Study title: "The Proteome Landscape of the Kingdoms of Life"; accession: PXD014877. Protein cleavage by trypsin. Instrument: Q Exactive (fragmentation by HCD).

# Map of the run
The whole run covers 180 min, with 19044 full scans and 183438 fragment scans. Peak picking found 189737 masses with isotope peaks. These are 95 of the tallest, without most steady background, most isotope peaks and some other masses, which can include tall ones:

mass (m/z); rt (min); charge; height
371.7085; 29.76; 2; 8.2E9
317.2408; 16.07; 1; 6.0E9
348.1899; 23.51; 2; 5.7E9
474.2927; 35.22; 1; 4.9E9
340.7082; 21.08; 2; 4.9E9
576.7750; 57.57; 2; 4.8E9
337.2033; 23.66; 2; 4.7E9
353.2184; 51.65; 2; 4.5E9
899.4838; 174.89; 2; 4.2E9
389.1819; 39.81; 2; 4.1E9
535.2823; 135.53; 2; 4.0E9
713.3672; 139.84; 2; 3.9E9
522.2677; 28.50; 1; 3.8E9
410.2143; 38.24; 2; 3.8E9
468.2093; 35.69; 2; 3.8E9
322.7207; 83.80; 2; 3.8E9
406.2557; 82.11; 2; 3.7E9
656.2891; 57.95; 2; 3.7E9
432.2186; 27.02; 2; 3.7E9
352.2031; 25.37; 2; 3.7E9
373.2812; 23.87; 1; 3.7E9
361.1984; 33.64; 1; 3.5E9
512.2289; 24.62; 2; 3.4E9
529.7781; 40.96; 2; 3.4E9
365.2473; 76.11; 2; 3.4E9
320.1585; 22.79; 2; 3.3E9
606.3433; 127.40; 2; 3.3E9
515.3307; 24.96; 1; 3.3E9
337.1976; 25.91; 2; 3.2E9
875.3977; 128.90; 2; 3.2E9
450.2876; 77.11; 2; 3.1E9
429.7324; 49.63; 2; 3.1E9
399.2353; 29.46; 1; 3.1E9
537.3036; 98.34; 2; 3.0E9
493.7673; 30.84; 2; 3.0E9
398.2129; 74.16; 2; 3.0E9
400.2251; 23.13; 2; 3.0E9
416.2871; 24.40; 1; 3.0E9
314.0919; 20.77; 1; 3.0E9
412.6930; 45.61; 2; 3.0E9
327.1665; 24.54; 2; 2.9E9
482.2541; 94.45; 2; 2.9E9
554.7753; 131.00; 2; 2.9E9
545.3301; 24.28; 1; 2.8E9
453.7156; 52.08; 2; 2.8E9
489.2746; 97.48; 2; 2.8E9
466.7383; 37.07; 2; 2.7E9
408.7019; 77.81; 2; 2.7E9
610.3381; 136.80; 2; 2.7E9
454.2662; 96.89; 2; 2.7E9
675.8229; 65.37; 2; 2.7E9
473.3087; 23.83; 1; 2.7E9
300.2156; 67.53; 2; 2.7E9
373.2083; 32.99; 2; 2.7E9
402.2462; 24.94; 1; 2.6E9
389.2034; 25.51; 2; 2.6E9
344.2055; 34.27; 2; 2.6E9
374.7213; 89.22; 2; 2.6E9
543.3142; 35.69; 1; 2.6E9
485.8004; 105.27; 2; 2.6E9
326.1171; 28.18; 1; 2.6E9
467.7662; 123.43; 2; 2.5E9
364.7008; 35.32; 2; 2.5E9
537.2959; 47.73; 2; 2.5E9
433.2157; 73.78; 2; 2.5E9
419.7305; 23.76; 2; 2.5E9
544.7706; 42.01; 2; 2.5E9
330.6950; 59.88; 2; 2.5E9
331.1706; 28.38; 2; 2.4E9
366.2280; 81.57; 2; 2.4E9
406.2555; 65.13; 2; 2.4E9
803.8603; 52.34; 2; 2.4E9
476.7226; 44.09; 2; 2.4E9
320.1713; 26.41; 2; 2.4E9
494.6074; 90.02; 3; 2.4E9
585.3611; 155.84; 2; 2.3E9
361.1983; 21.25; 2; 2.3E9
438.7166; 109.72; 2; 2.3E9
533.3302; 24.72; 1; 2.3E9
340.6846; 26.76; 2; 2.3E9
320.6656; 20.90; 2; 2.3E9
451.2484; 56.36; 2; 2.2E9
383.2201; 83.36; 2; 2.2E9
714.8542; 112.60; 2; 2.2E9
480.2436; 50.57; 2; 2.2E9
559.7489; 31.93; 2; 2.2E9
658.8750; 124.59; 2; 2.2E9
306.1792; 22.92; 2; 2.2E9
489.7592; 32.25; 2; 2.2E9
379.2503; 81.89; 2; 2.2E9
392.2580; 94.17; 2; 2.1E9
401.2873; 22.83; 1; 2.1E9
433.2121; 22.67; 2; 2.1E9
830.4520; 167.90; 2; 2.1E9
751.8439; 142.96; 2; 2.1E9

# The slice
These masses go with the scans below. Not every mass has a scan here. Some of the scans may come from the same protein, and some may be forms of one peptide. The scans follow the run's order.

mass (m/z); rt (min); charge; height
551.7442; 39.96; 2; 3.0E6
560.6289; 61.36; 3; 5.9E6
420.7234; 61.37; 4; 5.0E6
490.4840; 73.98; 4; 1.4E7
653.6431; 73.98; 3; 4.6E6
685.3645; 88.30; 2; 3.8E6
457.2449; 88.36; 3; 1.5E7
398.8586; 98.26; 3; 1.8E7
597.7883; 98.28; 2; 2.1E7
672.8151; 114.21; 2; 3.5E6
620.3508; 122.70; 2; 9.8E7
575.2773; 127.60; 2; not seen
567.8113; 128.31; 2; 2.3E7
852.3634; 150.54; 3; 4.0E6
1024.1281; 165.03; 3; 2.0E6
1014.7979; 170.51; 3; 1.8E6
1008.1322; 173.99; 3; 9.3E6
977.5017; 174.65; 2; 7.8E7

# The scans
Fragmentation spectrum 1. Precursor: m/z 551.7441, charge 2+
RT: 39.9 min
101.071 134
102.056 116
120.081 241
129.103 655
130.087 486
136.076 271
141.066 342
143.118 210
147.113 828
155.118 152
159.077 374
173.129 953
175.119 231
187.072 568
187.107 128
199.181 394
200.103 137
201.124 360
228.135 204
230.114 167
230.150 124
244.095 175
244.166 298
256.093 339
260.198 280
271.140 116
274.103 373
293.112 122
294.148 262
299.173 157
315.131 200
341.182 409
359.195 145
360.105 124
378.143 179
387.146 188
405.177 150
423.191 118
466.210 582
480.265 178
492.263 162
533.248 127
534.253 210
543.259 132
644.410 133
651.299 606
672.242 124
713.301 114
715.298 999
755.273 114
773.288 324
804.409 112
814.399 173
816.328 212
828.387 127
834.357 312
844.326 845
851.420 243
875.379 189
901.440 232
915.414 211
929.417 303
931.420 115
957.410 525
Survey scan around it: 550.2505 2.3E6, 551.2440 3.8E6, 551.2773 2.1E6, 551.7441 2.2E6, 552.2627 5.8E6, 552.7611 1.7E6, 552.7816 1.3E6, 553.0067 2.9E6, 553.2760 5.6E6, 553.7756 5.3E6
What it could be: {"ADSIYEEM[+15.9949]K isolated at M+1": 0.99}
From: Trafficking protein particle complex subunit 8 (TRAPPC8, A0A8V0XGW0)
Annotated peaks:
101.071 134 ?
102.056 116 immonium E
120.081 241 ?
129.103 655 y1-H2O
130.087 486 y1-NH3
136.076 271 immonium Y
141.066 342 ?
143.118 210 ?
147.113 828 y1
155.118 152 ?
159.077 374 a2
173.129 953 ?
175.119 231 ?
187.072 568 b2
187.107 128 ?
199.181 394 ?
200.103 137 ?
201.124 360 ?
228.135 204 ?
230.114 167 ?
230.150 124 y2-CH4SO
244.095 175 ?
244.166 298 ?
256.093 339 b3-H2O
260.198 280 ?
271.140 116 ?
274.103 373 b3
293.112 122 ?
294.148 262 y2
299.173 157 ?
315.131 200 ?
341.182 409 ?
359.195 145 y3-CH4SO
360.105 124 ?
378.143 179 ?
387.146 188 ?
405.177 150 y3-H2O
423.191 118 y3
466.210 582 ?
480.265 178 ?
492.263 162 ?
533.248 127 ?
534.253 210 ?
543.259 132 ?
644.410 133 ?
651.299 606 y5-CH4SO
672.242 124 ?
713.301 114 ?
715.298 999 y5
755.273 114 ?
773.288 324 ?
804.409 112 ?
814.399 173 ?
816.328 212 ?
828.387 127 y6
834.357 312 ?
844.326 845 ?
851.420 243 y7-CH4SO
875.379 189 ?
901.440 232 ?
915.414 211 y7
929.417 303 ?
931.420 115 ?
957.410 525 ?

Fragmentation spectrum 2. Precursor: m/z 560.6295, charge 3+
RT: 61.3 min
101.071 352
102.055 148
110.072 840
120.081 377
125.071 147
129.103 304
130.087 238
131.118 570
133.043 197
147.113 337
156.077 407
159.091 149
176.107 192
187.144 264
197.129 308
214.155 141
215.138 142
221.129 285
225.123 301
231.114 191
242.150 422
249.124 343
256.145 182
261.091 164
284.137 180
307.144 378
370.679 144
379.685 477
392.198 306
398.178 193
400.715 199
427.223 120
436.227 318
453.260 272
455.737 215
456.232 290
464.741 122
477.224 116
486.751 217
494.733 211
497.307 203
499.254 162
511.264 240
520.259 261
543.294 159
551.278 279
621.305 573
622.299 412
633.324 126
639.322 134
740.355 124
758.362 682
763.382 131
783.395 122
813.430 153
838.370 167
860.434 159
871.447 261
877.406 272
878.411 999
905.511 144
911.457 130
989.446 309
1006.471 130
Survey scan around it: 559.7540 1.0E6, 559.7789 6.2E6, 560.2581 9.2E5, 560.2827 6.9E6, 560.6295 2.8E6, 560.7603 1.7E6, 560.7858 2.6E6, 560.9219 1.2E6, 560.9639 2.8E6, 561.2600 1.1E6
What it could be: {"QIHHLGNQLQLNQH": 0.99}
From: Transcription factor IIIB 90 kDa subunit (BRF1, F1NQ85)
Annotated peaks:
101.071 352 a1
102.055 148 ?
110.072 840 immonium H
120.081 377 ?
125.071 147 ?
129.103 304 ?
130.087 238 ?
131.118 570 ?
133.043 197 ?
147.113 337 ?
156.077 407 y1
159.091 149 ?
176.107 192 ?
187.144 264 ?
197.129 308 ?
214.155 141 a2
215.138 142 ?
221.129 285 ?
225.123 301 b2-NH3
231.114 191 ?
242.150 422 b2
249.124 343 ?
256.145 182 ?
261.091 164 ?
284.137 180 y2
307.144 378 ?
370.679 144 ?
379.685 477 ?
392.198 306 b7-NH3++
398.178 193 y3
400.715 199 b7++
427.223 120 ?
436.227 318 ?
453.260 272 ?
455.737 215 b8-H2O++
456.232 290 b8-NH3++
464.741 122 b8++
477.224 116 ?
486.751 217 ?
494.733 211 ?
497.307 203 ?
499.254 162 ?
511.264 240 y4
520.259 261 ?
543.294 159 ?
551.278 279 ?
621.305 573 ?
622.299 412 y5-NH3
633.324 126 ?
639.322 134 y5
740.355 124 ?
758.362 682 ?
763.382 131 ?
783.395 122 b7-NH3
813.430 153 ?
838.370 167 ?
860.434 159 ?
871.447 261 ?
877.406 272 ?
878.411 999 ?
905.511 144 ?
911.457 130 b8-NH3
989.446 309 ?
1006.471 130 ?

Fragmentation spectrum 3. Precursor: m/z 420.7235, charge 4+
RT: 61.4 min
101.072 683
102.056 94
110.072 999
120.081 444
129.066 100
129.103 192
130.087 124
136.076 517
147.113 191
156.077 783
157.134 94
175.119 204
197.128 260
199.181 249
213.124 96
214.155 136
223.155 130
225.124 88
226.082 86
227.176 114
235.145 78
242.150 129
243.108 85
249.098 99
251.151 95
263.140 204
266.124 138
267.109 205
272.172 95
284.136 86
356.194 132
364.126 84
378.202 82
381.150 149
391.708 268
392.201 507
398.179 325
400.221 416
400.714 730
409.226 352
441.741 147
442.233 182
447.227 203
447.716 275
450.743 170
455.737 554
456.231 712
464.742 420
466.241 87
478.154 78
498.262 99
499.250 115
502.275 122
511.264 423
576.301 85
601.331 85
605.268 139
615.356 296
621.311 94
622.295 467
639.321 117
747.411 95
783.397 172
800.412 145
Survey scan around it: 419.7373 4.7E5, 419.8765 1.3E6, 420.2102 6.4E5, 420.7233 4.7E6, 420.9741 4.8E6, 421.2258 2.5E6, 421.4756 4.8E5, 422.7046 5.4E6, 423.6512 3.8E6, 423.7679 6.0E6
The same neutral mass as scan 2, at another charge and at about the same time. Recurring here: that scan's b2, b7++, b8++, y1, y2, y3, y4 and y5.
What it could be: {"QIHHLGNQLQLNQH": 0.99}
From: Transcription factor IIIB 90 kDa subunit (BRF1, F1NQ85)
Annotated peaks:
101.072 683 a1
102.056 94 ?
110.072 999 immonium H
120.081 444 ?
129.066 100 ?
129.103 192 ?
130.087 124 ?
136.076 517 ?
147.113 191 ?
156.077 783 y1
157.134 94 ?
175.119 204 ?
197.128 260 ?
199.181 249 ?
213.124 96 ?
214.155 136 a2
223.155 130 int. IH-CO
225.124 88 b2-NH3
226.082 86 ?
227.176 114 ?
235.145 78 ?
242.150 129 b2
243.108 85 int. NQ
249.098 99 ?
251.151 95 int. IH
263.140 204 ?
266.124 138 y2-H2O
267.109 205 y2-NH3
272.172 95 ?
284.136 86 y2
356.194 132 int. NQL
364.126 84 ?
378.202 82 ?
381.150 149 y3-NH3
391.708 268 b7-H2O++
392.201 507 b7-NH3++
398.179 325 y3
400.221 416 ?
400.714 730 b7++
409.226 352 ?
441.741 147 ?
442.233 182 ?
447.227 203 ?
447.716 275 ?
450.743 170 ?
455.737 554 b8-H2O++
456.231 712 b8-NH3++
464.742 420 b8++
466.241 87 ?
478.154 78 ?
498.262 99 b4-H2O
499.250 115 ?
502.275 122 ?
511.264 423 y4
576.301 85 ?
601.331 85 ?
605.268 139 ?
615.356 296 ?
621.311 94 ?
622.295 467 y5-NH3
639.321 117 y5
747.411 95 ?
783.397 172 b7-NH3
800.412 145 b7

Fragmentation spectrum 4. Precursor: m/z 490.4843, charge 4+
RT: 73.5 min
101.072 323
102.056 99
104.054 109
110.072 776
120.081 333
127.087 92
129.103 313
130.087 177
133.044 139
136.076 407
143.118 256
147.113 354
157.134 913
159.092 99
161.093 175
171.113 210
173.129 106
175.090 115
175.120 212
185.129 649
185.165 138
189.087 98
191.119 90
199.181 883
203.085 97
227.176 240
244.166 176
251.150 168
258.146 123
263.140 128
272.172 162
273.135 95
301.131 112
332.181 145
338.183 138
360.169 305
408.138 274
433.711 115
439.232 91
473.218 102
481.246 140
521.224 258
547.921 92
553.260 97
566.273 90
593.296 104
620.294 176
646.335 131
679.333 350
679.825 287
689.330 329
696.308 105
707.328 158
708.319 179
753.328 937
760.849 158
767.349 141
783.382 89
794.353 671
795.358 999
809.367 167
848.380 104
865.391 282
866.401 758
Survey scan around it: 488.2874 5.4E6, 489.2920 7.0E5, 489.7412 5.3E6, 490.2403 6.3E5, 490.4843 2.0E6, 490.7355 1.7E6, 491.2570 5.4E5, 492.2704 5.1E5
What it could be: {"TSLHYPESFNHSFHQK": 0.90}
From: Trafficking protein particle complex subunit 8 (TRAPPC8, A0A8V0XGW0)
Annotated peaks:
101.072 323 immonium Q
102.056 99 immonium E
104.054 109 ?
110.072 776 immonium H
120.081 333 immonium F
127.087 92 ?
129.103 313 y1-H2O
130.087 177 y1-NH3
133.044 139 ?
136.076 407 immonium Y
143.118 256 ?
147.113 354 y1
157.134 913 ?
159.092 99 ?
161.093 175 a2
171.113 210 ?
173.129 106 ?
175.090 115 ?
175.120 212 ?
185.129 649 ?
185.165 138 ?
189.087 98 b2
191.119 90 ?
199.181 883 ?
203.085 97 ?
227.176 240 ?
244.166 176 ?
251.150 168 ?
258.146 123 y2-NH3
263.140 128 ?
272.172 162 ?
273.135 95 ?
301.131 112 ?
332.181 145 ?
338.183 138 ?
360.169 305 ?
408.138 274 ?
433.711 115 ?
439.232 91 b4
473.218 102 ?
481.246 140 ?
521.224 258 ?
547.921 92 ?
553.260 97 y13+++
566.273 90 y9++
593.296 104 ?
620.294 176 ?
646.335 131 y5
679.333 350 ?
679.825 287 ?
689.330 329 ?
696.308 105 ?
707.328 158 ?
708.319 179 ?
753.328 937 ?
760.849 158 y12++
767.349 141 ?
783.382 89 y6
794.353 671 ?
795.358 999 ?
809.367 167 ?
848.380 104 ?
865.391 282 ?
866.401 758 ?

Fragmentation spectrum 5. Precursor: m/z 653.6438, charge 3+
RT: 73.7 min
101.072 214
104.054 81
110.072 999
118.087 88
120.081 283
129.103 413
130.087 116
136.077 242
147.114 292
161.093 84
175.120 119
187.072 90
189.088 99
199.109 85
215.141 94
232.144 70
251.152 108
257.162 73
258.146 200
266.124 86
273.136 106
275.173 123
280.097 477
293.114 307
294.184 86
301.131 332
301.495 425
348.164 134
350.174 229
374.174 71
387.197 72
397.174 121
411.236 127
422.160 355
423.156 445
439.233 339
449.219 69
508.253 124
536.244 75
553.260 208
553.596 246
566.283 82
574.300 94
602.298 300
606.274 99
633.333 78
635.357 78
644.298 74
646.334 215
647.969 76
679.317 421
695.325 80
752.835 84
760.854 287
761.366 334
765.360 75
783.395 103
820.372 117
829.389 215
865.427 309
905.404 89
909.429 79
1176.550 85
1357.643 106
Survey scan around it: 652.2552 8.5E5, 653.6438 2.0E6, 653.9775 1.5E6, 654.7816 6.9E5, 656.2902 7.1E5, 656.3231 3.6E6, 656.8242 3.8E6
Same neutral mass as scan 4, in a different charge state and at about the same time. Shared peaks include scan 4's b2, b4, y1, y5, y6, y12++ and y13+++.
What it could be: {"TSLHYPESFNHSFHQK": 0.99}
From: Trafficking protein particle complex subunit 8 (TRAPPC8, A0A8V0XGW0)
Annotated peaks:
101.072 214 immonium Q
104.054 81 ?
110.072 999 immonium H
118.087 88 ?
120.081 283 immonium F
129.103 413 y1-H2O
130.087 116 y1-NH3
136.077 242 immonium Y
147.114 292 y1
161.093 84 a2
175.120 119 ?
187.072 90 ?
189.088 99 b2
199.109 85 ?
215.141 94 ?
232.144 70 ?
251.152 108 int. LH
257.162 73 y2-H2O
258.146 200 y2-NH3
266.124 86 int. HQ
273.136 106 int. HY-CO
275.173 123 y2
280.097 477 ?
293.114 307 ?
294.184 86 ?
301.131 332 int. HY
301.495 425 ?
348.164 134 ?
350.174 229 b6++
374.174 71 ?
387.197 72 ?
397.174 121 ?
411.236 127 a4
422.160 355 ?
423.156 445 ?
439.233 339 b4
449.219 69 y7++
508.253 124 ?
536.244 75 ?
553.260 208 y13+++
553.596 246 y13+++ isotope
566.283 82 ?
574.300 94 a5
602.298 300 b5
606.274 99 ?
633.333 78 ?
635.357 78 ?
644.298 74 ?
646.334 215 y5
647.969 76 p-NH3+++
679.317 421 y11++
695.325 80 ?
752.835 84 ?
760.854 287 y12++
761.366 334 ?
765.360 75 ?
783.395 103 y6
820.372 117 y13-H2O++
829.389 215 y13++
865.427 309 ?
905.404 89 ?
909.429 79 ?
1176.550 85 b10
1357.643 106 y11

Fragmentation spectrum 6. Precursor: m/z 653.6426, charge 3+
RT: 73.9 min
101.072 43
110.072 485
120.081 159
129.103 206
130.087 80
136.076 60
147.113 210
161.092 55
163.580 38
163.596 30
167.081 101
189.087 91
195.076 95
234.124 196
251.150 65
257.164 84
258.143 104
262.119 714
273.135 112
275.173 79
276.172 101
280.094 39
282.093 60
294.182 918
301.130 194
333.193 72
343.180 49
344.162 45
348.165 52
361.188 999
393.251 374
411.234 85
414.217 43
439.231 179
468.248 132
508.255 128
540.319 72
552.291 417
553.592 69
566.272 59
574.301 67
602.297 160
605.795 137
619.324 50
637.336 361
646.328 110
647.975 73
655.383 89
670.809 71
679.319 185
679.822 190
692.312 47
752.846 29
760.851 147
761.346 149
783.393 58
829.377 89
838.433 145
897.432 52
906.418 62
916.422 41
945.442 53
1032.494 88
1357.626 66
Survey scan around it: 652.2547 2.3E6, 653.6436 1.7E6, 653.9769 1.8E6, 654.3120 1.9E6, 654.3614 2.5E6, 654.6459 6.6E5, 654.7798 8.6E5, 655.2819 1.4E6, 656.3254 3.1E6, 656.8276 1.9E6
Same neutral mass as scan 4, at another charge and at about the same time. The peaks in common include scan 4's b2, b4, y1, y5, y6, y9++ and y12++.
What it could be: {"TSLHYPESFNHSFHQK": 0.99}
From: Trafficking protein particle complex subunit 8 (TRAPPC8, A0A8V0XGW0)
Annotated peaks:
101.072 43 immonium Q
110.072 485 immonium H
120.081 159 immonium F
129.103 206 y1-H2O
130.087 80 y1-NH3
136.076 60 immonium Y
147.113 210 y1
161.092 55 a2
163.580 38 ?
163.596 30 ?
167.081 101 ?
189.087 91 b2
195.076 95 ?
234.124 196 ?
251.150 65 ?
257.164 84 y2-H2O
258.143 104 y2-NH3
262.119 714 ?
273.135 112 ?
275.173 79 y2
276.172 101 ?
280.094 39 ?
282.093 60 ?
294.182 918 ?
301.130 194 ?
333.193 72 ?
343.180 49 ?
344.162 45 ?
348.165 52 ?
361.188 999 ?
393.251 374 ?
411.234 85 a4
414.217 43 int. LHY
439.231 179 b4
468.248 132 ?
508.255 128 ?
540.319 72 ?
552.291 417 ?
553.592 69 ?
566.272 59 y9++
574.301 67 a5
602.297 160 b5
605.795 137 ?
619.324 50 ?
637.336 361 ?
646.328 110 y5
647.975 73 p-NH3+++
655.383 89 ?
670.809 71 y11-NH3++
679.319 185 y11++
679.822 190 y11++ isotope
692.312 47 b12-NH3++
752.846 29 ?
760.851 147 y12++
761.346 149 ?
783.393 58 y6
829.377 89 y13++
838.433 145 ?
897.432 52 y7
906.418 62 ?
916.422 41 ?
945.442 53 ?
1032.494 88 ?
1357.626 66 y11

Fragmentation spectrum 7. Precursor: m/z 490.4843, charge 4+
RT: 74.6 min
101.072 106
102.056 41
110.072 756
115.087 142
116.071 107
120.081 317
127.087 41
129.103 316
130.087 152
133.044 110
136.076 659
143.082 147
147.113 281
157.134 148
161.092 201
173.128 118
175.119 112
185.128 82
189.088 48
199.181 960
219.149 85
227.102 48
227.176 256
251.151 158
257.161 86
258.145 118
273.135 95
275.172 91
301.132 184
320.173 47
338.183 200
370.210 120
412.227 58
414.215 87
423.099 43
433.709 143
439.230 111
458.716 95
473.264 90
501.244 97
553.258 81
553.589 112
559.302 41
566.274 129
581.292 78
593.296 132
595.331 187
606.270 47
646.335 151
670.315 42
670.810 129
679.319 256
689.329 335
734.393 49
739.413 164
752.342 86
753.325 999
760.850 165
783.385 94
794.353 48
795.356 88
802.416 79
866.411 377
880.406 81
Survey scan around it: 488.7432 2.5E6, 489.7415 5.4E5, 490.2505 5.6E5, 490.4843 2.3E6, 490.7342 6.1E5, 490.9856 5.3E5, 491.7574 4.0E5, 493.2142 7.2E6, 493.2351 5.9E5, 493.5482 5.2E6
Same precursor as scan 4. Shared peaks include scan 4's b2, b4, y1, y5, y6, y9++, y12++ and y13+++.
What it could be: {"TSLHYPESFNHSFHQK": 0.99}
From: Trafficking protein particle complex subunit 8 (TRAPPC8, A0A8V0XGW0)
Annotated peaks:
101.072 106 immonium Q
102.056 41 immonium E
110.072 756 immonium H
115.087 142 ?
116.071 107 ?
120.081 317 immonium F
127.087 41 ?
129.103 316 y1-H2O
130.087 152 y1-NH3
133.044 110 ?
136.076 659 immonium Y
143.082 147 ?
147.113 281 y1
157.134 148 ?
161.092 201 a2
173.128 118 ?
175.119 112 ?
185.128 82 ?
189.088 48 b2
199.181 960 ?
219.149 85 ?
227.102 48 ?
227.176 256 ?
251.151 158 ?
257.161 86 y2-H2O
258.145 118 y2-NH3
273.135 95 ?
275.172 91 y2
301.132 184 ?
320.173 47 int. SLH-H2O
338.183 200 int. SLH
370.210 120 ?
412.227 58 y3
414.215 87 int. LHY
423.099 43 ?
433.709 143 ?
439.230 111 b4
458.716 95 ?
473.264 90 ?
501.244 97 int. SLHY
553.258 81 y13+++
553.589 112 y13+++ isotope
559.302 41 y4
566.274 129 y9++
581.292 78 ?
593.296 132 ?
595.331 187 ?
606.270 47 ?
646.335 151 y5
670.315 42 y11-H2O++
670.810 129 y11-NH3++
679.319 256 y11++
689.329 335 ?
734.393 49 ?
739.413 164 ?
752.342 86 y12-NH3++
753.325 999 ?
760.850 165 y12++
783.385 94 y6
794.353 48 ?
795.356 88 ?
802.416 79 ?
866.411 377 ?
880.406 81 y7-NH3

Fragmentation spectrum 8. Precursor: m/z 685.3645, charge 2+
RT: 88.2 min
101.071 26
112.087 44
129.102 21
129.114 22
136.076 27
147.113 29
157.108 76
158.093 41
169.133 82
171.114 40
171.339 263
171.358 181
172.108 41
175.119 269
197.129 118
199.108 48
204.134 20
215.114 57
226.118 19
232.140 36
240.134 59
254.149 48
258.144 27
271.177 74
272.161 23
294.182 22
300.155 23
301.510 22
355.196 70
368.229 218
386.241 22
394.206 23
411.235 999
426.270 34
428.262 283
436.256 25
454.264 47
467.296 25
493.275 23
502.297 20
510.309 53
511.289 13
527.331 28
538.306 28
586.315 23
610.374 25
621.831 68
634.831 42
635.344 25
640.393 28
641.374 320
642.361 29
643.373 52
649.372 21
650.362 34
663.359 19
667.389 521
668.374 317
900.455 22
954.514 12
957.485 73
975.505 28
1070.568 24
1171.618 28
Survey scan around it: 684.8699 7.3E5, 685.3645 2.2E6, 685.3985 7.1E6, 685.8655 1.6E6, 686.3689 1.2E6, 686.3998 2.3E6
What it could be: {"TPTLGGGFHANLGK": 0.90}
From: Transcription factor IIIB 90 kDa subunit (BRF1, F1NQ85)
Annotated peaks:
101.071 26 ?
112.087 44 ?
129.102 21 y1-H2O
129.114 22 ?
136.076 27 ?
147.113 29 y1
157.108 76 ?
158.093 41 ?
169.133 82 ?
171.114 40 a2
171.339 263 ?
171.358 181 ?
172.108 41 ?
175.119 269 ?
197.129 118 ?
199.108 48 b2
204.134 20 y2
215.114 57 ?
226.118 19 ?
232.140 36 ?
240.134 59 ?
254.149 48 ?
258.144 27 ?
271.177 74 ?
272.161 23 a3
294.182 22 ?
300.155 23 b3
301.510 22 ?
355.196 70 ?
368.229 218 ?
386.241 22 ?
394.206 23 ?
411.235 999 ?
426.270 34 ?
428.262 283 ?
436.256 25 ?
454.264 47 ?
467.296 25 ?
493.275 23 ?
502.297 20 y5
510.309 53 ?
511.289 13 ?
527.331 28 ?
538.306 28 ?
586.315 23 y12++
610.374 25 ?
621.831 68 ?
634.831 42 y13++
635.344 25 ?
640.393 28 ?
641.374 320 ?
642.361 29 ?
643.373 52 ?
649.372 21 ?
650.362 34 ?
663.359 19 ?
667.389 521 ?
668.374 317 ?
900.455 22 y9
954.514 12 ?
957.485 73 y10
975.505 28 ?
1070.568 24 y11
1171.618 28 y12

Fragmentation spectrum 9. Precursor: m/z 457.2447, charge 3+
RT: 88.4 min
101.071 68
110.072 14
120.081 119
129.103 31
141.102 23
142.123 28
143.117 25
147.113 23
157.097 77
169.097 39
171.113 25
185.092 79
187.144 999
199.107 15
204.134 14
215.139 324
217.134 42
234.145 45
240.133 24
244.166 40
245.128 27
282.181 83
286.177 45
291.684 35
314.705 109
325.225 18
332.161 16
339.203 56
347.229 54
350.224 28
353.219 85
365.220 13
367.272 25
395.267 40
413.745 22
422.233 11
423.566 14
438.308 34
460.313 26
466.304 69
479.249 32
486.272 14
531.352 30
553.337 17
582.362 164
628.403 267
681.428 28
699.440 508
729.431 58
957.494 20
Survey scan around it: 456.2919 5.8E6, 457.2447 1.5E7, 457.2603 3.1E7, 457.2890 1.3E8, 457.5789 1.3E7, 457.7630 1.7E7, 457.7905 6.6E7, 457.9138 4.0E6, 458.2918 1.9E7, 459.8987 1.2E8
Same neutral mass as scan 8, in a different charge state and at about the same time. Recurring here: scan 8's b2, y1, y2 and y10.
What it could be: {"TPTLGGGFHANLGK": 0.90}
From: Transcription factor IIIB 90 kDa subunit (BRF1, F1NQ85)
Annotated peaks:
101.071 68 ?
110.072 14 immonium H
120.081 119 immonium F
129.103 31 y1-H2O
141.102 23 ?
142.123 28 ?
143.117 25 ?
147.113 23 y1
157.097 77 ?
169.097 39 ?
171.113 25 a2
185.092 79 ?
187.144 999 ?
199.107 15 b2
204.134 14 y2
215.139 324 ?
217.134 42 ?
234.145 45 ?
240.133 24 ?
244.166 40 ?
245.128 27 ?
282.181 83 ?
286.177 45 ?
291.684 35 ?
314.705 109 ?
325.225 18 ?
332.161 16 ?
339.203 56 ?
347.229 54 ?
350.224 28 ?
353.219 85 ?
365.220 13 ?
367.272 25 ?
395.267 40 ?
413.745 22 ?
422.233 11 y8++
423.566 14 y13+++
438.308 34 ?
460.313 26 ?
466.304 69 ?
479.249 32 y10++
486.272 14 ?
531.352 30 ?
553.337 17 ?
582.362 164 ?
628.403 267 ?
681.428 28 ?
699.440 508 ?
729.431 58 ?
957.494 20 y10

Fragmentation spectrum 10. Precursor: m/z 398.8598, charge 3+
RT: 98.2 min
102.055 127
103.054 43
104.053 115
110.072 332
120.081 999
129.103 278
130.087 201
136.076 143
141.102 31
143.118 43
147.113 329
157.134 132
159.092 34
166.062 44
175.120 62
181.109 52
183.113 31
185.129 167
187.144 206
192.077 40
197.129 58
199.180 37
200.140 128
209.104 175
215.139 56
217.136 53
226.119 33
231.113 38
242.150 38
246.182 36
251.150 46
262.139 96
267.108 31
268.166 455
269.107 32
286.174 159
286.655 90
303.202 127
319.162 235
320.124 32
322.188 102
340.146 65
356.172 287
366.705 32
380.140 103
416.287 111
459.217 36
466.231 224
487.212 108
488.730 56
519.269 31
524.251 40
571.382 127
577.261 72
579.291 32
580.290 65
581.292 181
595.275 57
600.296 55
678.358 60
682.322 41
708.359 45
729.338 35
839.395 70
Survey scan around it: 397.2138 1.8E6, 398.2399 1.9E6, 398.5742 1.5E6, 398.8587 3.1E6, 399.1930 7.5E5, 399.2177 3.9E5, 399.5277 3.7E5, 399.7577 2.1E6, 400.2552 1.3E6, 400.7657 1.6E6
What it could be: {"FAHMLEFGDK": 0.99}
From: Transcription factor IIIB 90 kDa subunit (BRF1, F1NQ85)
Annotated peaks:
102.055 127 immonium E
103.054 43 ?
104.053 115 immonium M
110.072 332 immonium H
120.081 999 immonium F
129.103 278 y1-H2O
130.087 201 y1-NH3
136.076 143 ?
141.102 31 ?
143.118 43 ?
147.113 329 y1
157.134 132 ?
159.092 34 ?
166.062 44 ?
175.120 62 ?
181.109 52 int. AH-CO
183.113 31 ?
185.129 167 ?
187.144 206 ?
192.077 40 ?
197.129 58 ?
199.180 37 ?
200.140 128 ?
209.104 175 int. AH
215.139 56 ?
217.136 53 ?
226.119 33 ?
231.113 38 ?
242.150 38 ?
246.182 36 ?
251.150 46 ?
262.139 96 y2
267.108 31 ?
268.166 455 ?
269.107 32 int. HM
286.174 159 ?
286.655 90 ?
303.202 127 ?
319.162 235 y3
320.124 32 int. FGD
322.188 102 ?
340.146 65 int. AHM
356.172 287 b3
366.705 32 ?
380.140 103 ?
416.287 111 ?
459.217 36 a4
466.231 224 y4
487.212 108 b4
488.730 56 y8++
519.269 31 ?
524.251 40 y9++
571.382 127 ?
577.261 72 y5-H2O
579.291 32 ?
580.290 65 ?
581.292 181 ?
595.275 57 y5
600.296 55 b5
678.358 60 ?
682.322 41 ?
708.359 45 y6
729.338 35 b6
839.395 70 y7
Probably mixed in: LAHLENVIGVK (3+, m/z 398.24): b2 (185.129), y2 (246.182), y3 (303.202), b3 (322.188), y4 (416.287), b6 (678.358)

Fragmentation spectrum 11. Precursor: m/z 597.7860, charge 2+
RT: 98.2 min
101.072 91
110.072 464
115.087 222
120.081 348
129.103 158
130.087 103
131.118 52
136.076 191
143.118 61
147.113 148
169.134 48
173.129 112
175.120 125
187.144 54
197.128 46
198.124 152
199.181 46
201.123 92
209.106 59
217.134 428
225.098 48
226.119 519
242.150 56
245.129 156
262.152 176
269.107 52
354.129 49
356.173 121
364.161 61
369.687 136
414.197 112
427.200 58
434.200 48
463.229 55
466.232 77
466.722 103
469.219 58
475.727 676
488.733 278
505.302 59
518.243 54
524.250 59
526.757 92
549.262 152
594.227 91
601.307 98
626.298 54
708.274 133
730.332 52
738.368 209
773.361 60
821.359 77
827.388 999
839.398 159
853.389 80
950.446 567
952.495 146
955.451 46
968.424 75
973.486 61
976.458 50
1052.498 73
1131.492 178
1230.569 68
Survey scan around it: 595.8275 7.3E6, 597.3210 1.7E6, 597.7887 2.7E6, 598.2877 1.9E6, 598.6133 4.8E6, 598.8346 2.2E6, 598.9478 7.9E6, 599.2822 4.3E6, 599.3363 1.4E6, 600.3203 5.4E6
Same neutral mass as scan 10, at another charge and at about the same time. Recurring here: that scan's b3, y1, y4, y7, y8++ and y9++.
What it could be: {"FAHMLEFGDK": 0.99}
From: Transcription factor IIIB 90 kDa subunit (BRF1, F1NQ85)
Annotated peaks:
101.072 91 ?
110.072 464 immonium H
115.087 222 ?
120.081 348 immonium F
129.103 158 y1-H2O
130.087 103 y1-NH3
131.118 52 ?
136.076 191 ?
143.118 61 ?
147.113 148 y1
169.134 48 ?
173.129 112 ?
175.120 125 ?
187.144 54 ?
197.128 46 ?
198.124 152 ?
199.181 46 ?
201.123 92 ?
209.106 59 ?
217.134 428 ?
225.098 48 ?
226.119 519 ?
242.150 56 ?
245.129 156 ?
262.152 176 ?
269.107 52 ?
354.129 49 ?
356.173 121 b3
364.161 61 ?
369.687 136 ?
414.197 112 ?
427.200 58 ?
434.200 48 ?
463.229 55 ?
466.232 77 y4
466.722 103 ?
469.219 58 ?
475.727 676 ?
488.733 278 y8++
505.302 59 ?
518.243 54 ?
524.250 59 y9++
526.757 92 ?
549.262 152 ?
594.227 91 ?
601.307 98 ?
626.298 54 ?
708.274 133 ?
730.332 52 ?
738.368 209 ?
773.361 60 ?
821.359 77 ?
827.388 999 ?
839.398 159 y7
853.389 80 ?
950.446 567 ?
952.495 146 ?
955.451 46 ?
968.424 75 ?
973.486 61 ?
976.458 50 y8
1052.498 73 ?
1131.492 178 ?
1230.569 68 ?

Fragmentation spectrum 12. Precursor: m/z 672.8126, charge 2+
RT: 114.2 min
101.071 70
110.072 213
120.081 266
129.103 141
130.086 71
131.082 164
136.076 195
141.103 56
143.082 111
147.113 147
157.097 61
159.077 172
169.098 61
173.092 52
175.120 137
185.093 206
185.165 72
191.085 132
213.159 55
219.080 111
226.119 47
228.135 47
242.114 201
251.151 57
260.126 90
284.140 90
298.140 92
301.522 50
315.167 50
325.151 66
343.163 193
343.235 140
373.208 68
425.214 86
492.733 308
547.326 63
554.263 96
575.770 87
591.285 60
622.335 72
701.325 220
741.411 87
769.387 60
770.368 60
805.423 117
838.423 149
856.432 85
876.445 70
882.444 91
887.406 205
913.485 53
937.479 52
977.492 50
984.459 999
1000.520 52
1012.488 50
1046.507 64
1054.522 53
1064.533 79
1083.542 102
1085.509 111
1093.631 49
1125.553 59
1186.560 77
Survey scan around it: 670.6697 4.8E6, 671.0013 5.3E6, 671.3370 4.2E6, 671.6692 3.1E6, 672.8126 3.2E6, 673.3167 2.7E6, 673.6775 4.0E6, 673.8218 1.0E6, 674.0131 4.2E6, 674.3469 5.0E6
What it could be: {"SATTPWFESYR": 0.99}
From: Trafficking protein particle complex subunit 8 (TRAPPC8, A0A8V0XGW0)
Annotated peaks:
101.071 70 ?
110.072 213 ?
120.081 266 immonium F
129.103 141 ?
130.086 71 ?
131.082 164 a2
136.076 195 immonium Y
141.103 56 ?
143.082 111 ?
147.113 147 ?
157.097 61 ?
159.077 172 b2
169.098 61 ?
173.092 52 int. AT
175.120 137 y1
185.093 206 ?
185.165 72 ?
191.085 132 ?
213.159 55 ?
219.080 111 ?
226.119 47 ?
228.135 47 ?
242.114 201 b3-H2O
251.151 57 ?
260.126 90 b3
284.140 90 int. PW
298.140 92 ?
301.522 50 ?
315.167 50 ?
325.151 66 ?
343.163 193 b4-H2O
343.235 140 ?
373.208 68 ?
425.214 86 y3
492.733 308 y7++
547.326 63 ?
554.263 96 y4
575.770 87 ?
591.285 60 ?
622.335 72 ?
701.325 220 y5
741.411 87 ?
769.387 60 ?
770.368 60 ?
805.423 117 ?
838.423 149 ?
856.432 85 ?
876.445 70 ?
882.444 91 ?
887.406 205 y6
913.485 53 ?
937.479 52 ?
977.492 50 ?
984.459 999 y7
1000.520 52 ?
1012.488 50 ?
1046.507 64 ?
1054.522 53 ?
1064.533 79 ?
1083.542 102 ?
1085.509 111 y8
1093.631 49 ?
1125.553 59 ?
1186.560 77 y9

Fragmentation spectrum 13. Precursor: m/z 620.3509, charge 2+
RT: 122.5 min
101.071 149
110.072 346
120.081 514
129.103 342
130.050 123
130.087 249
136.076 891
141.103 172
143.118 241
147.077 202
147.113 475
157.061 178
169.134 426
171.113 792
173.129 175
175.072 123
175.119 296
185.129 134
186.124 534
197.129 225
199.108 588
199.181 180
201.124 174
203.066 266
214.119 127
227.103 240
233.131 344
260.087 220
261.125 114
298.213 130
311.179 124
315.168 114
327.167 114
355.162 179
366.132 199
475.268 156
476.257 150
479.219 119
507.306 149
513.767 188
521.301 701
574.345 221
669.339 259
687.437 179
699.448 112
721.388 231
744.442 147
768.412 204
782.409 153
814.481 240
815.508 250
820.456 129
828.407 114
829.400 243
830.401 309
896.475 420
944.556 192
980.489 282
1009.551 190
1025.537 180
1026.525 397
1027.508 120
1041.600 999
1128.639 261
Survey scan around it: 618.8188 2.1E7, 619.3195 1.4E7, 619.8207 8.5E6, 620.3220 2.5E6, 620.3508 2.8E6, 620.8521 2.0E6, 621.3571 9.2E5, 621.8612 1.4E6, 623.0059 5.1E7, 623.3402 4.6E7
What it could be: {"PTPEQLSNLIK": 0.99}
From: Trafficking protein particle complex subunit 8 (TRAPPC8, A0A8V0XGW0)
Annotated peaks:
101.071 149 immonium Q
110.072 346 ?
120.081 514 ?
129.103 342 y1-H2O
130.050 123 ?
130.087 249 y1-NH3
136.076 891 ?
141.103 172 ?
143.118 241 ?
147.077 202 ?
147.113 475 y1
157.061 178 ?
169.134 426 ?
171.113 792 a2
173.129 175 ?
175.072 123 ?
175.119 296 ?
185.129 134 ?
186.124 534 ?
197.129 225 ?
199.108 588 b2
199.181 180 ?
201.124 174 ?
203.066 266 ?
214.119 127 ?
227.103 240 ?
233.131 344 ?
260.087 220 ?
261.125 114 ?
298.213 130 ?
311.179 124 ?
315.168 114 int. LSN
327.167 114 ?
355.162 179 int. PEQ
366.132 199 ?
475.268 156 ?
476.257 150 ?
479.219 119 ?
507.306 149 ?
513.767 188 ?
521.301 701 y9++
574.345 221 y5
669.339 259 ?
687.437 179 y6
699.448 112 ?
721.388 231 ?
744.442 147 ?
768.412 204 ?
782.409 153 ?
814.481 240 ?
815.508 250 y7
820.456 129 ?
828.407 114 ?
829.400 243 ?
830.401 309 ?
896.475 420 ?
944.556 192 y8
980.489 282 b9
1009.551 190 ?
1025.537 180 ?
1026.525 397 ?
1027.508 120 ?
1041.600 999 y9
1128.639 261 ?

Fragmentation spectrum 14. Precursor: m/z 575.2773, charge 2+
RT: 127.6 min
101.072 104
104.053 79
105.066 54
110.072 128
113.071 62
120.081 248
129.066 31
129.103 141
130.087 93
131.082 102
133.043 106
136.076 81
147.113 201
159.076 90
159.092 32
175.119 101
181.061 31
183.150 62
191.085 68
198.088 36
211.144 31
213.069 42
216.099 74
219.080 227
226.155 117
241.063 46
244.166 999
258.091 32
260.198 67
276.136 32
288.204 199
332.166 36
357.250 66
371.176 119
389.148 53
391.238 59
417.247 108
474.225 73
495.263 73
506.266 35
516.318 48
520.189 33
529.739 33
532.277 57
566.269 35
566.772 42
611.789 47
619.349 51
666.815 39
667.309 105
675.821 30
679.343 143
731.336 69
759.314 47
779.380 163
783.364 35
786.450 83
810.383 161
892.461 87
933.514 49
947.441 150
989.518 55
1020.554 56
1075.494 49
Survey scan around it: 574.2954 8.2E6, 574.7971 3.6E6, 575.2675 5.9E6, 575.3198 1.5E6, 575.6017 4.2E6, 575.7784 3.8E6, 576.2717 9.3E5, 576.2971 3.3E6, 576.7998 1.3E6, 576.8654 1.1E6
What it could be: {"C[+57.0215]PIC[+57.0215]LDMLK": 0.99}
From: E3 ubiquitin-protein ligase RING1 (RING1, Q06587, Homo sapiens) (or a close relative)
Annotated peaks:
101.072 104 ?
104.053 79 immonium M
105.066 54 ?
110.072 128 ?
113.071 62 ?
120.081 248 ?
129.066 31 ?
129.103 141 y1-H2O
130.087 93 y1-NH3
131.082 102 ?
133.043 106 a1
136.076 81 ?
147.113 201 y1
159.076 90 ?
159.092 32 ?
175.119 101 ?
181.061 31 ?
183.150 62 ?
191.085 68 ?
198.088 36 ?
211.144 31 ?
213.069 42 ?
216.099 74 ?
219.080 227 ?
226.155 117 ?
241.063 46 ?
244.166 999 ?
258.091 32 b2
260.198 67 y2
276.136 32 ?
288.204 199 ?
332.166 36 ?
357.250 66 ?
371.176 119 b3
389.148 53 int. C[+57.0215]LD
391.238 59 y3
417.247 108 ?
474.225 73 ?
495.263 73 y8++
506.266 35 y4
516.318 48 ?
520.189 33 int. C[+57.0215]LDM
529.739 33 ?
532.277 57 ?
566.269 35 p-H2O++
566.772 42 p-H2O++ isotope
611.789 47 ?
619.349 51 y5
666.815 39 ?
667.309 105 ?
675.821 30 ?
679.343 143 ?
731.336 69 ?
759.314 47 b6
779.380 163 y6
783.364 35 ?
786.450 83 ?
810.383 161 ?
892.461 87 y7
933.514 49 ?
947.441 150 ?
989.518 55 y8
1020.554 56 ?
1075.494 49 ?

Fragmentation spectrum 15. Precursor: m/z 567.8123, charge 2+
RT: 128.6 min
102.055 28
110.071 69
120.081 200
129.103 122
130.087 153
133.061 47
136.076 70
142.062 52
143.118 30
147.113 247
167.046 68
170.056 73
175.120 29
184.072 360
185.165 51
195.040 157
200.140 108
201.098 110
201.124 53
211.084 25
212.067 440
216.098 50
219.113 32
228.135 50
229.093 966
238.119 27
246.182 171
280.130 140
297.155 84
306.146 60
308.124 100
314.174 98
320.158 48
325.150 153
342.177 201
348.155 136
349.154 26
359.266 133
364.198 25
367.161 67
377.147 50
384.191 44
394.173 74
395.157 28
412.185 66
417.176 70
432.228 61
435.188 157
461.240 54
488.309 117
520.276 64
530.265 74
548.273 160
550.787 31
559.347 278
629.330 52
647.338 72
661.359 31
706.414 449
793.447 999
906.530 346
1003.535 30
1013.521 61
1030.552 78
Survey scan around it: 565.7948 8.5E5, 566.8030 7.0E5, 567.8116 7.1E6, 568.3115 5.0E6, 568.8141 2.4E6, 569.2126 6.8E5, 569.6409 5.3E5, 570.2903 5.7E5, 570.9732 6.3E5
What it could be: {"NNLSFAELVK": 0.99}
From: Trafficking protein particle complex subunit 8 (TRAPPC8, A0A8V0XGW0)
Annotated peaks:
102.055 28 immonium E
110.071 69 ?
120.081 200 immonium F
129.103 122 y1-H2O
130.087 153 y1-NH3
133.061 47 ?
136.076 70 ?
142.062 52 ?
143.118 30 ?
147.113 247 y1
167.046 68 ?
170.056 73 ?
175.120 29 ?
184.072 360 ?
185.165 51 ?
195.040 157 ?
200.140 108 int. NL-CO
201.098 110 a2
201.124 53 int. LS
211.084 25 b2-H2O
212.067 440 b2-NH3
216.098 50 ?
219.113 32 int. FA
228.135 50 int. NL
229.093 966 b2
238.119 27 ?
246.182 171 y2
280.130 140 ?
297.155 84 ?
306.146 60 int. SFA
308.124 100 ?
314.174 98 int. AEL
320.158 48 ?
325.150 153 b3-NH3
342.177 201 b3
348.155 136 int. FAE
349.154 26 ?
359.266 133 y3
364.198 25 ?
367.161 67 ?
377.147 50 ?
384.191 44 ?
394.173 74 ?
395.157 28 ?
412.185 66 b4-NH3
417.176 70 ?
432.228 61 ?
435.188 157 int. SFAE
461.240 54 int. FAEL
488.309 117 y4
520.276 64 ?
530.265 74 ?
548.273 160 ?
550.787 31 ?
559.347 278 y5
629.330 52 ?
647.338 72 ?
661.359 31 ?
706.414 449 y6
793.447 999 y7
906.530 346 y8
1003.535 30 ?
1013.521 61 ?
1030.552 78 ?

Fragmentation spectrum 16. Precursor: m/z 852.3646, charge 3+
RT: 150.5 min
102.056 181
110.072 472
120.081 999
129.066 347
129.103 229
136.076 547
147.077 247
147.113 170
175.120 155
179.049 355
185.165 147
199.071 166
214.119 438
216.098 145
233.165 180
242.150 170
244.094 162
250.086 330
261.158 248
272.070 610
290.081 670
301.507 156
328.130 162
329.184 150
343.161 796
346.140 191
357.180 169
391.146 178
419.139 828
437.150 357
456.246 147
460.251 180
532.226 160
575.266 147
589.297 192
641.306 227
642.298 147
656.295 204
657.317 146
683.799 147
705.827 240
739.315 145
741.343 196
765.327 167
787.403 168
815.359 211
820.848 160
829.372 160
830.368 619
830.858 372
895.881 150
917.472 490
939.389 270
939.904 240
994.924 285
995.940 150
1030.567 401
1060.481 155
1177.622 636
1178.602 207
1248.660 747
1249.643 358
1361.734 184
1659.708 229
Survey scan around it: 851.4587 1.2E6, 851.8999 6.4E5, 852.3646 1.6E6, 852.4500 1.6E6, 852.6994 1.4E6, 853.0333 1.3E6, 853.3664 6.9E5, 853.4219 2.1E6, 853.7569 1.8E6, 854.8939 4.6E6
What it could be: {"EC[+57.0215]FLQSMPASDHEFLNHYVAC[+57.0215]": 0.90}
From: Trafficking protein particle complex subunit 8 (TRAPPC8, A0A8V0XGW0)
Annotated peaks:
102.056 181 a1
110.072 472 immonium H
120.081 999 immonium F
129.066 347 ?
129.103 229 ?
136.076 547 immonium Y
147.077 247 ?
147.113 170 ?
175.120 155 ?
179.049 355 y1
185.165 147 ?
199.071 166 ?
214.119 438 ?
216.098 145 ?
233.165 180 ?
242.150 170 ?
244.094 162 ?
250.086 330 y2
261.158 248 ?
272.070 610 b2-H2O
290.081 670 b2
301.507 156 ?
328.130 162 ?
329.184 150 int. LQS
343.161 796 ?
346.140 191 ?
357.180 169 ?
391.146 178 ?
419.139 828 b3-H2O
437.150 357 b3
456.246 147 ?
460.251 180 ?
532.226 160 b4-H2O
575.266 147 ?
589.297 192 ?
641.306 227 ?
642.298 147 ?
656.295 204 ?
657.317 146 ?
683.799 147 ?
705.827 240 ?
739.315 145 ?
741.343 196 ?
765.327 167 b6
787.403 168 ?
815.359 211 ?
820.848 160 ?
829.372 160 ?
830.368 619 y14++
830.858 372 ?
895.881 150 y15++
917.472 490 ?
939.389 270 ?
939.904 240 ?
994.924 285 y17-NH3++
995.940 150 ?
1030.567 401 ?
1060.481 155 ?
1177.622 636 ?
1178.602 207 ?
1248.660 747 ?
1249.643 358 ?
1361.734 184 ?
1659.708 229 ?

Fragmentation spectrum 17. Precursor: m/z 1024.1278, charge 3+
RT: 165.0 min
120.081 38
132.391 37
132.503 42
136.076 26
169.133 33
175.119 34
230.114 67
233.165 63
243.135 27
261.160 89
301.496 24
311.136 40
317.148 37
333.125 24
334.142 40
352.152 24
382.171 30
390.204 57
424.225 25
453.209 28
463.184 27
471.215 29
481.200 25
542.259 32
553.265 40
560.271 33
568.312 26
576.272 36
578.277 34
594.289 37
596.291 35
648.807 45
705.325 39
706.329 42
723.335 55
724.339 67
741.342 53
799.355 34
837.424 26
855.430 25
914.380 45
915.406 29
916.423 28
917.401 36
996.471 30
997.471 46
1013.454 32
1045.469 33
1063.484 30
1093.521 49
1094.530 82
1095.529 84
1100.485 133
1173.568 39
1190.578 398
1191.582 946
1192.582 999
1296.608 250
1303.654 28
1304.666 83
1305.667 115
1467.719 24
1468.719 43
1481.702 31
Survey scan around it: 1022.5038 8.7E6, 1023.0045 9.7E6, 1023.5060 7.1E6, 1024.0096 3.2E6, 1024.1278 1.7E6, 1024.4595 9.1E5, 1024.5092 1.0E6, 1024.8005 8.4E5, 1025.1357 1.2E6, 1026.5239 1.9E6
What it could be: {"EAQAAM[+15.9949]EGLNGQDLMGQPISVDW[+31.9898]C[+57.0215]FVR": 0.35, "none of these": 0.65}
From: RNA-binding protein 8A (RBM8A, Q9Y5S9, Homo sapiens), if the peptide is right
Annotated peaks:
120.081 38 immonium F
132.391 37 ?
132.503 42 ?
136.076 26 ?
169.133 33 ?
175.119 34 y1
230.114 67 ?
233.165 63 ?
243.135 27 ?
261.160 89 ?
301.496 24 ?
311.136 40 b3-H2O
317.148 37 ?
333.125 24 ?
334.142 40 ?
352.152 24 ?
382.171 30 b4-H2O
390.204 57 ?
424.225 25 ?
453.209 28 b5-H2O
463.184 27 ?
471.215 29 b5
481.200 25 ?
542.259 32 ?
553.265 40 ?
560.271 33 ?
568.312 26 ?
576.272 36 ?
578.277 34 ?
594.289 37 ?
596.291 35 ?
648.807 45 ?
705.325 39 ?
706.329 42 ?
723.335 55 ?
724.339 67 ?
741.342 53 ?
799.355 34 y5
837.424 26 ?
855.430 25 ?
914.380 45 y6
915.406 29 ?
916.423 28 ?
917.401 36 b9
996.471 30 ?
997.471 46 ?
1013.454 32 y7
1045.469 33 ?
1063.484 30 ?
1093.521 49 ?
1094.530 82 ?
1095.529 84 ?
1100.485 133 y8
1173.568 39 ?
1190.578 398 ?
1191.582 946 ?
1192.582 999 ?
1296.608 250 ?
1303.654 28 ?
1304.666 83 ?
1305.667 115 ?
1467.719 24 ?
1468.719 43 ?
1481.702 31 ?

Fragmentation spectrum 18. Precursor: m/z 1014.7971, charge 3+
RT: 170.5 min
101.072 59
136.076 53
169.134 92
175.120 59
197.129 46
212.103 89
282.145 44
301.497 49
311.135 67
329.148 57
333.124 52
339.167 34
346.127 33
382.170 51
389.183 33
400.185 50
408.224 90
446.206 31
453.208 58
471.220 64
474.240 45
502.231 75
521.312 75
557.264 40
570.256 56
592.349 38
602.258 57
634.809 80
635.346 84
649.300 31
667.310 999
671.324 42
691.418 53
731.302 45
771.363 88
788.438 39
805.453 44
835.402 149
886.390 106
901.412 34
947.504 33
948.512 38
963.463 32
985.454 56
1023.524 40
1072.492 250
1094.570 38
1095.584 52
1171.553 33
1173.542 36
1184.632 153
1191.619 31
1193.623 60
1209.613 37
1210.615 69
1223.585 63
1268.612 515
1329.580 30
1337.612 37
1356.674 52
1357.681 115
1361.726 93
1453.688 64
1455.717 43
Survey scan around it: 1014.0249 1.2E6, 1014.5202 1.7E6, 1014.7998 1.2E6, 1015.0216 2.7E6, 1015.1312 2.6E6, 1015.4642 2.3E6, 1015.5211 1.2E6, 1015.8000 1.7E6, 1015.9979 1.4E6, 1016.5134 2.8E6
What it could be: {"EAQAAMEGLNGQDLM[+15.9949]GQPISVDW[+3.9949]C[+57.0215]FVR": 0.35, "none of these": 0.65}
From: RNA-binding protein 8A (RBM8A, Q9Y5S9, Homo sapiens), if the peptide is right
Annotated peaks:
101.072 59 immonium Q
136.076 53 ?
169.134 92 ?
175.120 59 y1
197.129 46 ?
212.103 89 ?
282.145 44 ?
301.497 49 ?
311.135 67 b3-H2O
329.148 57 b3
333.124 52 ?
339.167 34 ?
346.127 33 ?
382.170 51 b4-H2O
389.183 33 ?
400.185 50 b4
408.224 90 ?
446.206 31 ?
453.208 58 b5-H2O
471.220 64 b5
474.240 45 ?
502.231 75 ?
521.312 75 ?
557.264 40 ?
570.256 56 ?
592.349 38 ?
602.258 57 b6
634.809 80 ?
635.346 84 ?
649.300 31 ?
667.310 999 ?
671.324 42 ?
691.418 53 ?
731.302 45 b7
771.363 88 y5
788.438 39 ?
805.453 44 ?
835.402 149 ?
886.390 106 y6
901.412 34 b9
947.504 33 ?
948.512 38 ?
963.463 32 ?
985.454 56 y7
1023.524 40 ?
1072.492 250 ?
1094.570 38 ?
1095.584 52 ?
1171.553 33 ?
1173.542 36 ?
1184.632 153 ?
1191.619 31 ?
1193.623 60 ?
1209.613 37 ?
1210.615 69 ?
1223.585 63 ?
1268.612 515 ?
1329.580 30 ?
1337.612 37 ?
1356.674 52 ?
1357.681 115 ?
1361.726 93 ?
1453.688 64 ?
1455.717 43 ?

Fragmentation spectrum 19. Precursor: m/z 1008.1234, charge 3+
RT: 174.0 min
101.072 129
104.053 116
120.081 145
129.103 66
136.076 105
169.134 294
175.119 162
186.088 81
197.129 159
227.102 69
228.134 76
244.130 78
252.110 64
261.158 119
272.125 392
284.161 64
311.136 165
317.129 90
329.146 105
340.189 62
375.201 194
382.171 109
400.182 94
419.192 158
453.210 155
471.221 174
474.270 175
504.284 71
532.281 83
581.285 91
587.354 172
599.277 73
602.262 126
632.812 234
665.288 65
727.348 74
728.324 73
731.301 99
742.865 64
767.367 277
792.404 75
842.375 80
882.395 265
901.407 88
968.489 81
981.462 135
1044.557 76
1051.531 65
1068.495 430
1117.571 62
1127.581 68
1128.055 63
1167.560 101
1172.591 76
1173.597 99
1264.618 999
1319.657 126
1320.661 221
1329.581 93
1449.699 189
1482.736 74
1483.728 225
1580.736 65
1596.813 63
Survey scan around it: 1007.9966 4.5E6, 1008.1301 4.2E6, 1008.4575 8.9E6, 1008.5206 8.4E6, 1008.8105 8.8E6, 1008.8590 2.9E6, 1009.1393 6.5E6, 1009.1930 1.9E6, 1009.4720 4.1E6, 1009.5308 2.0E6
What it could be: {"EAQAAMEGLNGQDLMGQPISVDWC[+57.0215]FVR": 0.90}
From: RNA-binding protein 8A (RBM8A, Q9Y5S9, Homo sapiens)
Annotated peaks:
101.072 129 immonium Q
104.053 116 immonium M
120.081 145 immonium F
129.103 66 ?
136.076 105 ?
169.134 294 ?
175.119 162 y1
186.088 81 ?
197.129 159 ?
227.102 69 ?
228.134 76 ?
244.130 78 ?
252.110 64 ?
261.158 119 ?
272.125 392 ?
284.161 64 ?
311.136 165 b3-H2O
317.129 90 int. MGQ
329.146 105 b3
340.189 62 ?
375.201 194 ?
382.171 109 b4-H2O
400.182 94 b4
419.192 158 ?
453.210 155 b5-H2O
471.221 174 b5
474.270 175 ?
504.284 71 ?
532.281 83 ?
581.285 91 y4
587.354 172 ?
599.277 73 ?
602.262 126 b6
632.812 234 ?
665.288 65 ?
727.348 74 ?
728.324 73 ?
731.301 99 b7
742.865 64 ?
767.367 277 y5
792.404 75 ?
842.375 80 ?
882.395 265 y6
901.407 88 b9
968.489 81 ?
981.462 135 y7
1044.557 76 ?
1051.531 65 ?
1068.495 430 y8
1117.571 62 ?
1127.581 68 ?
1128.055 63 ?
1167.560 101 ?
1172.591 76 ?
1173.597 99 ?
1264.618 999 ?
1319.657 126 ?
1320.661 221 ?
1329.581 93 ?
1449.699 189 ?
1482.736 74 ?
1483.728 225 ?
1580.736 65 ?
1596.813 63 ?
Probably mixed in: DGVFIYFEDNAGVIVNNK (2+, m/z 1007.49): y2 (261.158), b3 (272.125), y3 (375.201), b4 (419.192), y4 (474.270), b5 (532.281), y5 (587.354), y11 (1172.591), y12 (1319.657)

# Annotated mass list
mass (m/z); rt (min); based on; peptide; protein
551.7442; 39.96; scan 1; ADSIYEEM[+15.9949]K isolated at M+1; TRAPPC8
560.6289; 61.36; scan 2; QIHHLGNQLQLNQH; BRF1
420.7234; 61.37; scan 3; QIHHLGNQLQLNQH; BRF1
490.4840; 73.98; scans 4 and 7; TSLHYPESFNHSFHQK; TRAPPC8
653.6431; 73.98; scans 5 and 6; TSLHYPESFNHSFHQK; TRAPPC8
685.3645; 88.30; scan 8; TPTLGGGFHANLGK; BRF1
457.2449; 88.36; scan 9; TPTLGGGFHANLGK; BRF1
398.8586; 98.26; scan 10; FAHMLEFGDK; BRF1
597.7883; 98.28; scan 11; FAHMLEFGDK; BRF1
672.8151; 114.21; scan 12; SATTPWFESYR; TRAPPC8
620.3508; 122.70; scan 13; PTPEQLSNLIK; TRAPPC8
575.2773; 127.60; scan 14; C[+57.0215]PIC[+57.0215]LDMLK; RING1 (or a close relative)
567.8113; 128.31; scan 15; NNLSFAELVK; TRAPPC8
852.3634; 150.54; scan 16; EC[+57.0215]FLQSMPASDHEFLNHYVAC[+57.0215]; TRAPPC8
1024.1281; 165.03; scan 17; EAQAAM[+15.9949]EGLNGQDLMGQPISVDW[+31.9898]C[+57.0215]FVR (only a guess); RBM8A, if the peptide is right
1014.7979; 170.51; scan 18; EAQAAMEGLNGQDLM[+15.9949]GQPISVDW[+3.9949]C[+57.0215]FVR (only a guess); RBM8A, if the peptide is right
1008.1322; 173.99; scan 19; EAQAAMEGLNGQDLMGQPISVDWC[+57.0215]FVR; RBM8A
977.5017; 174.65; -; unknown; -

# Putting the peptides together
- Scans 1, 4, 5, 6, 7, 12, 13, 15 and 16: 6 peptides of Trafficking protein particle complex subunit 8 (TRAPPC8, A0A8V0XGW0). These scans cover residues 35-44, 145-176, 235-243 and 1339-1365 of its 1473 residues.
- Scans 2, 3, 8, 9, 10 and 11: 3 peptides of Transcription factor IIIB 90 kDa subunit (BRF1, F1NQ85). These scans cover residues 67-80, 93-106 and 191-200 of its 681 residues.